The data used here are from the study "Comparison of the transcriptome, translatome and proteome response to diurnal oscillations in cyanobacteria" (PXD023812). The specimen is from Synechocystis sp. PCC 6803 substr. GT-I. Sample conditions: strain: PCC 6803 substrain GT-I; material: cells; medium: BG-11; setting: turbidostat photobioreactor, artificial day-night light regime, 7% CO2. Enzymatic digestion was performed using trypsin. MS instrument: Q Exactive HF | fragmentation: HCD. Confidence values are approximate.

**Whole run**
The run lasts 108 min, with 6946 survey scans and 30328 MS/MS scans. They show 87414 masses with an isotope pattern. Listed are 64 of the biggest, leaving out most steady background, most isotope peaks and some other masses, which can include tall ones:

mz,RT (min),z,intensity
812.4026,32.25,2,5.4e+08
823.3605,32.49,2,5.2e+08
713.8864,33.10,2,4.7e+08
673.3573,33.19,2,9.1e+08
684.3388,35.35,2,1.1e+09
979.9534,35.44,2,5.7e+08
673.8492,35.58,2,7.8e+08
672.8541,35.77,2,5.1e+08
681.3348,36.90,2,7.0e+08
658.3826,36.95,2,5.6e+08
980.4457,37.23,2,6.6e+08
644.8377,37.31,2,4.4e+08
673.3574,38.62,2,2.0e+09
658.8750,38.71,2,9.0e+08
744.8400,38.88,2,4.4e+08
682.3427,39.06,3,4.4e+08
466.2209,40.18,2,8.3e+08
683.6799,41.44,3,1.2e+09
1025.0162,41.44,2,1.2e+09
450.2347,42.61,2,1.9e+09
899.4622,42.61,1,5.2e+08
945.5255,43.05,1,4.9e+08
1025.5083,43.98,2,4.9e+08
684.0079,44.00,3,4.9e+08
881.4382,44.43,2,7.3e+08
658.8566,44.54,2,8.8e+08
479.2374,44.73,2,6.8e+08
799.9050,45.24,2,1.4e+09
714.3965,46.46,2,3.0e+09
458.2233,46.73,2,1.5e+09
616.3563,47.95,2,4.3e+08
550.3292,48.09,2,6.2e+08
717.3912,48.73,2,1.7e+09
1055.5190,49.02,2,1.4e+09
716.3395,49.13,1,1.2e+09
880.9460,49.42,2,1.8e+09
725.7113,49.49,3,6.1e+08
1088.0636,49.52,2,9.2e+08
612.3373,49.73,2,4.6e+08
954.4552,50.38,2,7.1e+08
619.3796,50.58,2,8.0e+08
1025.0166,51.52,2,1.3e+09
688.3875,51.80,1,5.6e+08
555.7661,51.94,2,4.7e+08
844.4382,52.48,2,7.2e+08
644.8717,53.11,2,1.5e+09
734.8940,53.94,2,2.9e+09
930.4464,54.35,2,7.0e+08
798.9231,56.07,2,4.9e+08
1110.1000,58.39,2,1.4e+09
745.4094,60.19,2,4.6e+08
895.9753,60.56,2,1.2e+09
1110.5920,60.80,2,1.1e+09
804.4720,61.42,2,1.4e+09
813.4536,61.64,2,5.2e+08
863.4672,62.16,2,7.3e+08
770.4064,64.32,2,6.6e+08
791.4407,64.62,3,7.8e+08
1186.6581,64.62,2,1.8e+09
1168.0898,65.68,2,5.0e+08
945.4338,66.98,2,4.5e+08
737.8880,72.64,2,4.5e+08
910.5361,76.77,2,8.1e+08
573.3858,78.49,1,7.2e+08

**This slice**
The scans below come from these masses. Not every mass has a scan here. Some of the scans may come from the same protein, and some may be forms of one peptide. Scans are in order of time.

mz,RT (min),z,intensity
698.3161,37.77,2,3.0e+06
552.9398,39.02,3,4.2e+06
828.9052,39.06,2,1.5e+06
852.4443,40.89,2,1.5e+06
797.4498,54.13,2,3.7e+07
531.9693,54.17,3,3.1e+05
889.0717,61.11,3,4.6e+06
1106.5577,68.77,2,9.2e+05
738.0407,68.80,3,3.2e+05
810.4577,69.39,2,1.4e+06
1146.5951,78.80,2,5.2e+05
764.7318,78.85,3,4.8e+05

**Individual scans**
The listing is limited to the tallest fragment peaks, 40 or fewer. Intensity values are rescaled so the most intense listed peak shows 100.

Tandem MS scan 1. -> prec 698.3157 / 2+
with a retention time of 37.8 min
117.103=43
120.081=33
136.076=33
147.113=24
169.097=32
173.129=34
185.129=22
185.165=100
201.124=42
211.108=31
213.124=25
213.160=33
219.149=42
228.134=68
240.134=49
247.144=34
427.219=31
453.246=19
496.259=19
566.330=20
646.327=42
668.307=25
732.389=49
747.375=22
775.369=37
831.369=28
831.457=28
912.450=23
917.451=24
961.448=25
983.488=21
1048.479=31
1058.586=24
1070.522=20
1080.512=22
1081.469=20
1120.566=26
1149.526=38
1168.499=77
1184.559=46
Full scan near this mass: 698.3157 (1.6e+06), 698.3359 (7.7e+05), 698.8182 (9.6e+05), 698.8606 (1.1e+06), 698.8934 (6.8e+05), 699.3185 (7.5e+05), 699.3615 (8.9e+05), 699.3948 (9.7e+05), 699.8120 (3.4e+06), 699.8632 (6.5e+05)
Best match: VQSSYYGDMAFK
Match confidence: secure, 99%
Source protein: Putative ATP-dependent Clp protease proteolytic subunit-like (clpR, P74466)
Peak identities: imm. F (120.081); imm. Y (136.076); y1 (147.113); b2-NH3 (211.108); b2 (228.134); y4 (496.259); y6 (668.307); y7 (831.369); y9 (1081.469); y10 (1168.499)

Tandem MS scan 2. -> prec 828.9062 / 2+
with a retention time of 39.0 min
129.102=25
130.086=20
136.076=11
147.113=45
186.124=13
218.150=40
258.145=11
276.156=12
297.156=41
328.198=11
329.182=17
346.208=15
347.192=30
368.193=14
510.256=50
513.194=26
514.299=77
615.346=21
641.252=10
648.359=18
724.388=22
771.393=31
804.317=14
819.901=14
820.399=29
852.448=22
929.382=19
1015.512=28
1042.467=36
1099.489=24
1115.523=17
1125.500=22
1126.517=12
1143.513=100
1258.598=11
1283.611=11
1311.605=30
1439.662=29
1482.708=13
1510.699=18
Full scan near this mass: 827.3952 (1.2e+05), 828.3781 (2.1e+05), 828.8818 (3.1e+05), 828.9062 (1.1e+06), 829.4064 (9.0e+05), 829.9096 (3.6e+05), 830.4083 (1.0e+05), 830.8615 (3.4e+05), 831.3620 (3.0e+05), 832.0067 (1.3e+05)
Best match: DMDRTFYLTPAQAK
Match confidence: secure, 99%
Source protein: Putative ATP-dependent Clp protease proteolytic subunit-like (clpR, P74466)
Peak identities: y1-H2O (129.102); y1-NH3 (130.086); imm. Y (136.076); y1 (147.113); y2 (218.150); internal PAQ (297.156); y3-H2O (328.198); y3-NH3 (329.182); y3 (346.208); internal PAQA (368.193); y5 (514.299); y6 (615.346); y11(2+) (648.359); y13(2+) (771.393); precursor-H2O(2+) (819.901); precursor-NH3(2+) (820.399); b7 (929.382); b8 (1042.467); a9 (1115.523); b9-H2O (1125.500); b9 (1143.513); a11 (1283.611); b11 (1311.605); b12 (1439.662); a13 (1482.708); b13 (1510.699)

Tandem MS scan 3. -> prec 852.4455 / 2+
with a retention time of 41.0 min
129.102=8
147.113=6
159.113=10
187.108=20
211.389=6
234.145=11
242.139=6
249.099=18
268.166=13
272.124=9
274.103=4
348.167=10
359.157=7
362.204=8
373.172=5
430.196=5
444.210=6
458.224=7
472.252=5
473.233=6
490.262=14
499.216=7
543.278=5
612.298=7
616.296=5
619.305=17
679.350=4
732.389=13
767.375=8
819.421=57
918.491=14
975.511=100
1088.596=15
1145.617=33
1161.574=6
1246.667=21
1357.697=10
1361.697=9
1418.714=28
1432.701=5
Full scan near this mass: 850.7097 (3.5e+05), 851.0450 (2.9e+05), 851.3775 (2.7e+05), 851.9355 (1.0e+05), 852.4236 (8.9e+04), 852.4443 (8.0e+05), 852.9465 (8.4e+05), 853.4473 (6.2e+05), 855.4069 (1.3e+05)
Best match: VSVGDTGIGVSLEQQSK
Match confidence: secure, 99%
Source protein: Circadian input-output histidine kinase CikA (sll1888, P74115)
Peak identities: y1-H2O (129.102); y1 (147.113); a2 (159.113); b2 (187.108); y2 (234.145); b3-H2O (268.166); internal VGD (272.124); internal GDT (274.103); internal SVGD (359.157); y3 (362.204); internal VGDT (373.172); b5 (458.224); y4-H2O (472.252); y4-NH3 (473.233); y4 (490.262); b7 (616.296); y5 (619.305); y6 (732.389); y7 (819.421); y8 (918.491); y9 (975.511); y10 (1088.596); y11 (1145.617); y12 (1246.667); y13 (1361.697); y14 (1418.714)

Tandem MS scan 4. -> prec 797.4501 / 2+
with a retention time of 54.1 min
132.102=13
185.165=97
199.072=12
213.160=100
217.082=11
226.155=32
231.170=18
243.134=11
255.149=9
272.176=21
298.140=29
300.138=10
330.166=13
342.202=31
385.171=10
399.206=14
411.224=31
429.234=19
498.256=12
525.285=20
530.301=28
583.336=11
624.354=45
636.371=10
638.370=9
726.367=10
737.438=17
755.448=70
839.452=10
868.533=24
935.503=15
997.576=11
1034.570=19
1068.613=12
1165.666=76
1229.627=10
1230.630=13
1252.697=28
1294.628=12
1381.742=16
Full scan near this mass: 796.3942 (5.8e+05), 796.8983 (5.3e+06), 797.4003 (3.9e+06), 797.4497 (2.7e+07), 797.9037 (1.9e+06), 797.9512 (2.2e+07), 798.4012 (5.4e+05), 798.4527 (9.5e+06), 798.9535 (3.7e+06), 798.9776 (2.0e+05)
Best match: VLESPAELPKPMAVI
Match confidence: secure, 99%
Source protein: Putative ATP-dependent Clp protease proteolytic subunit-like (clpR, P74466)
Peak identities: y1 (132.102); a2 (185.165); internal ES-H2O (199.072); b2 (213.160); internal ES (217.082); internal PK (226.155); y2 (231.170); internal LE (243.134); internal PAE (298.140); internal PMA (300.138); internal LES (330.166); b3 (342.202); internal ESPA (385.171); internal PMAV (399.206); b4-H2O (411.224); b4 (429.234); internal PKPMA (525.285); y5 (530.301); y11(2+) (583.336); internal PKPMAV (624.354); internal PAELPK (636.371); b7 (726.367); y7 (755.448); b8 (839.452); y8 (868.533); y9 (997.576); y10 (1068.613); y11 (1165.666); y12 (1252.697); y13 (1381.742)

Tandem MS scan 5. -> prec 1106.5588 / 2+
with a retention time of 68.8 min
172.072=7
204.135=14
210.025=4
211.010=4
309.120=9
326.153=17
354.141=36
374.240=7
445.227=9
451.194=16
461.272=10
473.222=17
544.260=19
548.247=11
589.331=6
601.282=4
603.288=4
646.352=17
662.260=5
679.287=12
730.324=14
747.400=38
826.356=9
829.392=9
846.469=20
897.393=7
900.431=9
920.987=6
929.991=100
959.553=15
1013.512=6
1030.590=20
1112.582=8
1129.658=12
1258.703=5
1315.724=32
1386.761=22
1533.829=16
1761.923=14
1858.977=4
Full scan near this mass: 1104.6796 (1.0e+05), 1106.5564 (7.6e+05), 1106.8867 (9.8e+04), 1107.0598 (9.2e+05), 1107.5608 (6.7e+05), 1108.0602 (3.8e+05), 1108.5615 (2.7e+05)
Best match: [Gln->pyro-Glu]-QAGNPPMFAGEVALVTGGASGIGK
Match confidence: secure, 99%
Source protein: Short-chain alcohol dehydrogenase family (slr1208, P73359)
Peak identities: internal GN (172.072); y2 (204.135); internal PPM (326.153); b4 (354.141); y4 (374.240); b5 (451.194); y5 (461.272); internal PPMF (473.222); internal PPMFA (544.260); b6 (548.247); y7 (589.331); internal PPMFAG (601.282); y8 (646.352); b7-NH3 (662.260); b7 (679.287); y9 (747.400); b8 (826.356); y10 (846.469); b9 (897.393); y20-H2O(2+) (920.987); y20(2+) (929.991); y11 (959.553); y12 (1030.590); y13 (1129.658); y14 (1258.703); y15 (1315.724); y16 (1386.761); y17 (1533.829); y19 (1761.923); y20 (1858.977)

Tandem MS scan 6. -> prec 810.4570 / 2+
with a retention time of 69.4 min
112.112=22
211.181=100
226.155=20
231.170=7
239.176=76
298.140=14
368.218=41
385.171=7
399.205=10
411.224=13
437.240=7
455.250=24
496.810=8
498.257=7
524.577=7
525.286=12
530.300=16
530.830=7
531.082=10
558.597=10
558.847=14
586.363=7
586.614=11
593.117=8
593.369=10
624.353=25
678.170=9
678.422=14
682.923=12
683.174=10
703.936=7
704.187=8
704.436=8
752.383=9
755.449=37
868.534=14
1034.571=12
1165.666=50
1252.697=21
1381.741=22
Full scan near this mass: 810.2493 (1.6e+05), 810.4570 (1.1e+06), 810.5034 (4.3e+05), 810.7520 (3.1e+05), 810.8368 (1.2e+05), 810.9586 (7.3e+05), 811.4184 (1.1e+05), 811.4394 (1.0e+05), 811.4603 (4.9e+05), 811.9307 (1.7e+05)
Compared with scan 4, this peptide measures about 26.01 Da heavier. Shared peaks include scan 4's y2, y5, y7, y8, y11, y12 and y13. Moved by the same mass: that scan's b2 to 239.176, b3 to 368.218, b4 to 455.250, b7 to 752.383.
Best match: [Delta:H(2)C(2)]-VLESPAELPKPMAVI
Match confidence: probable, 85%
Source protein: Putative ATP-dependent Clp protease proteolytic subunit-like (clpR, P74466)
Peak identities: a2 (211.181); internal PK (226.155); y2 (231.170); b2 (239.176); internal PAE (298.140); b3 (368.218); internal ESPA (385.171); internal PMAV (399.205); internal PAEL (411.224); b4-H2O (437.240); b4 (455.250); internal PKPMA (525.286); y5 (530.300); internal PKPMAV (624.353); b7 (752.383); y7 (755.449); y8 (868.534); y11 (1165.666); y12 (1252.697); y13 (1381.741)

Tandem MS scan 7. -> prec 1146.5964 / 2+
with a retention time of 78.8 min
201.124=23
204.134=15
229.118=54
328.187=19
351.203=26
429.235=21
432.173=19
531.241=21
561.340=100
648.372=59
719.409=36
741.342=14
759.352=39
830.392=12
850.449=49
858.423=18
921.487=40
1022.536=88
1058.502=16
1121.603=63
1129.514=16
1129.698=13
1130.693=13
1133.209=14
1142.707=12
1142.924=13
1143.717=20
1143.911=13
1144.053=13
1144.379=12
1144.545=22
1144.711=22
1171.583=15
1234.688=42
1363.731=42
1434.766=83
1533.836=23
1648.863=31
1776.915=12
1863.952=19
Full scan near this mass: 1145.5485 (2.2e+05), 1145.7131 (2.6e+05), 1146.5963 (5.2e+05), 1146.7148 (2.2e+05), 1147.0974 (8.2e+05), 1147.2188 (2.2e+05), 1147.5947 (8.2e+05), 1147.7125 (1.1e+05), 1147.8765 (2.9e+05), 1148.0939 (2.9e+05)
Best match: VEVTSQDVAELVTAMASPLFGK
Match confidence: secure, 99%
Source protein: Short-chain alcohol dehydrogenase family (slr1208, P73359)
Peak identities: a2 (201.124); y2 (204.134); b2 (229.118); b3 (328.187); y3 (351.203); b4 (429.235); internal TSQD (432.173); y5 (561.340); y6 (648.372); y7 (719.409); b7-H2O (741.342); b7 (759.352); y8 (850.449); b8 (858.423); y9 (921.487); y10 (1022.536); b10 (1058.502); y11 (1121.603); b11 (1171.583); y12 (1234.688); y13 (1363.731); y14 (1434.766); y15 (1533.836); y16 (1648.863); y17 (1776.915); y18 (1863.952)

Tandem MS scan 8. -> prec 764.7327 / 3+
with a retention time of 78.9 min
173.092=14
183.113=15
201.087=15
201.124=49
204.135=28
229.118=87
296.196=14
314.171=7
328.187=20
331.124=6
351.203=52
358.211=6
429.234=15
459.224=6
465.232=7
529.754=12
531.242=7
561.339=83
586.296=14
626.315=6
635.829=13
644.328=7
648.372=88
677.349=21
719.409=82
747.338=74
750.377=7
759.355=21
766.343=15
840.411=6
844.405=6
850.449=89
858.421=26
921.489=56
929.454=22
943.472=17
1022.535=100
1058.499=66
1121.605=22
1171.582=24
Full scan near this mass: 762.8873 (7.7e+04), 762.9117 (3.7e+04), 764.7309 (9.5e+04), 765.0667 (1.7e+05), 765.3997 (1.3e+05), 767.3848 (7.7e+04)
Same neutral mass as scan 7, in a different charge state and at about the same time. The peaks in common include that scan's y3, y5, y6, y7, y8, y9, y10 and y11.
Best match: VEVTSQDVAELVTAMASPLFGK
Match confidence: secure, 99%
Source protein: Short-chain alcohol dehydrogenase family (slr1208, P73359)
Peak identities: internal TA (173.092); internal AE (201.087); a2 (201.124); y2 (204.135); b2 (229.118); internal AEL (314.171); b3 (328.187); internal SQD (331.124); y3 (351.203); internal PLF (358.211); b4 (429.234); y5 (561.339); b6-H2O (626.315); b6 (644.328); y6 (648.372); y7 (719.409); b7 (759.355); b8-H2O (840.411); y8 (850.449); b8 (858.421); y9 (921.489); b9 (929.454); y10 (1022.535); b10 (1058.499); y11 (1121.605); b11 (1171.582)

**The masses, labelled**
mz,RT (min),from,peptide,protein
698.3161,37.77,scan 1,VQSSYYGDMAFK,clpR
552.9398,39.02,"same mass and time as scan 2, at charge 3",DMDRTFYLTPAQAK,clpR
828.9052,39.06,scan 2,DMDRTFYLTPAQAK,clpR
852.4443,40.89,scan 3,VSVGDTGIGVSLEQQSK,Circadian input-output histidine kinase CikA (P74115)
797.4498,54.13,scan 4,VLESPAELPKPMAVI,clpR
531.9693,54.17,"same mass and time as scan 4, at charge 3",VLESPAELPKPMAVI,clpR
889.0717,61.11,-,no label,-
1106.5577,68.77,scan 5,[Gln->pyro-Glu]-QAGNPPMFAGEVALVTGGASGIGK,Short-chain alcohol dehydrogenase family (P73359)
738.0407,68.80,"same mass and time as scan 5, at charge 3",[Gln->pyro-Glu]-QAGNPPMFAGEVALVTGGASGIGK,Short-chain alcohol dehydrogenase family (P73359)
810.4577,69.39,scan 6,[Delta:H(2)C(2)]-VLESPAELPKPMAVI,clpR
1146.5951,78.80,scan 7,VEVTSQDVAELVTAMASPLFGK,Short-chain alcohol dehydrogenase family (P73359)
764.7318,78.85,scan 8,VEVTSQDVAELVTAMASPLFGK,Short-chain alcohol dehydrogenase family (P73359)

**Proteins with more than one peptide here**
- Scans 1, 2, 4 and 6: 3 peptides of Putative ATP-dependent Clp protease proteolytic subunit-like (clpR, P74466). These scans cover residues 6-17, 190-203 and 211-225 of its 225 residues.
- Scans 5, 7 and 8: 2 peptides of Short-chain alcohol dehydrogenase family (slr1208, P73359). These scans cover residues 400-423 and 620-641 of its 657 residues.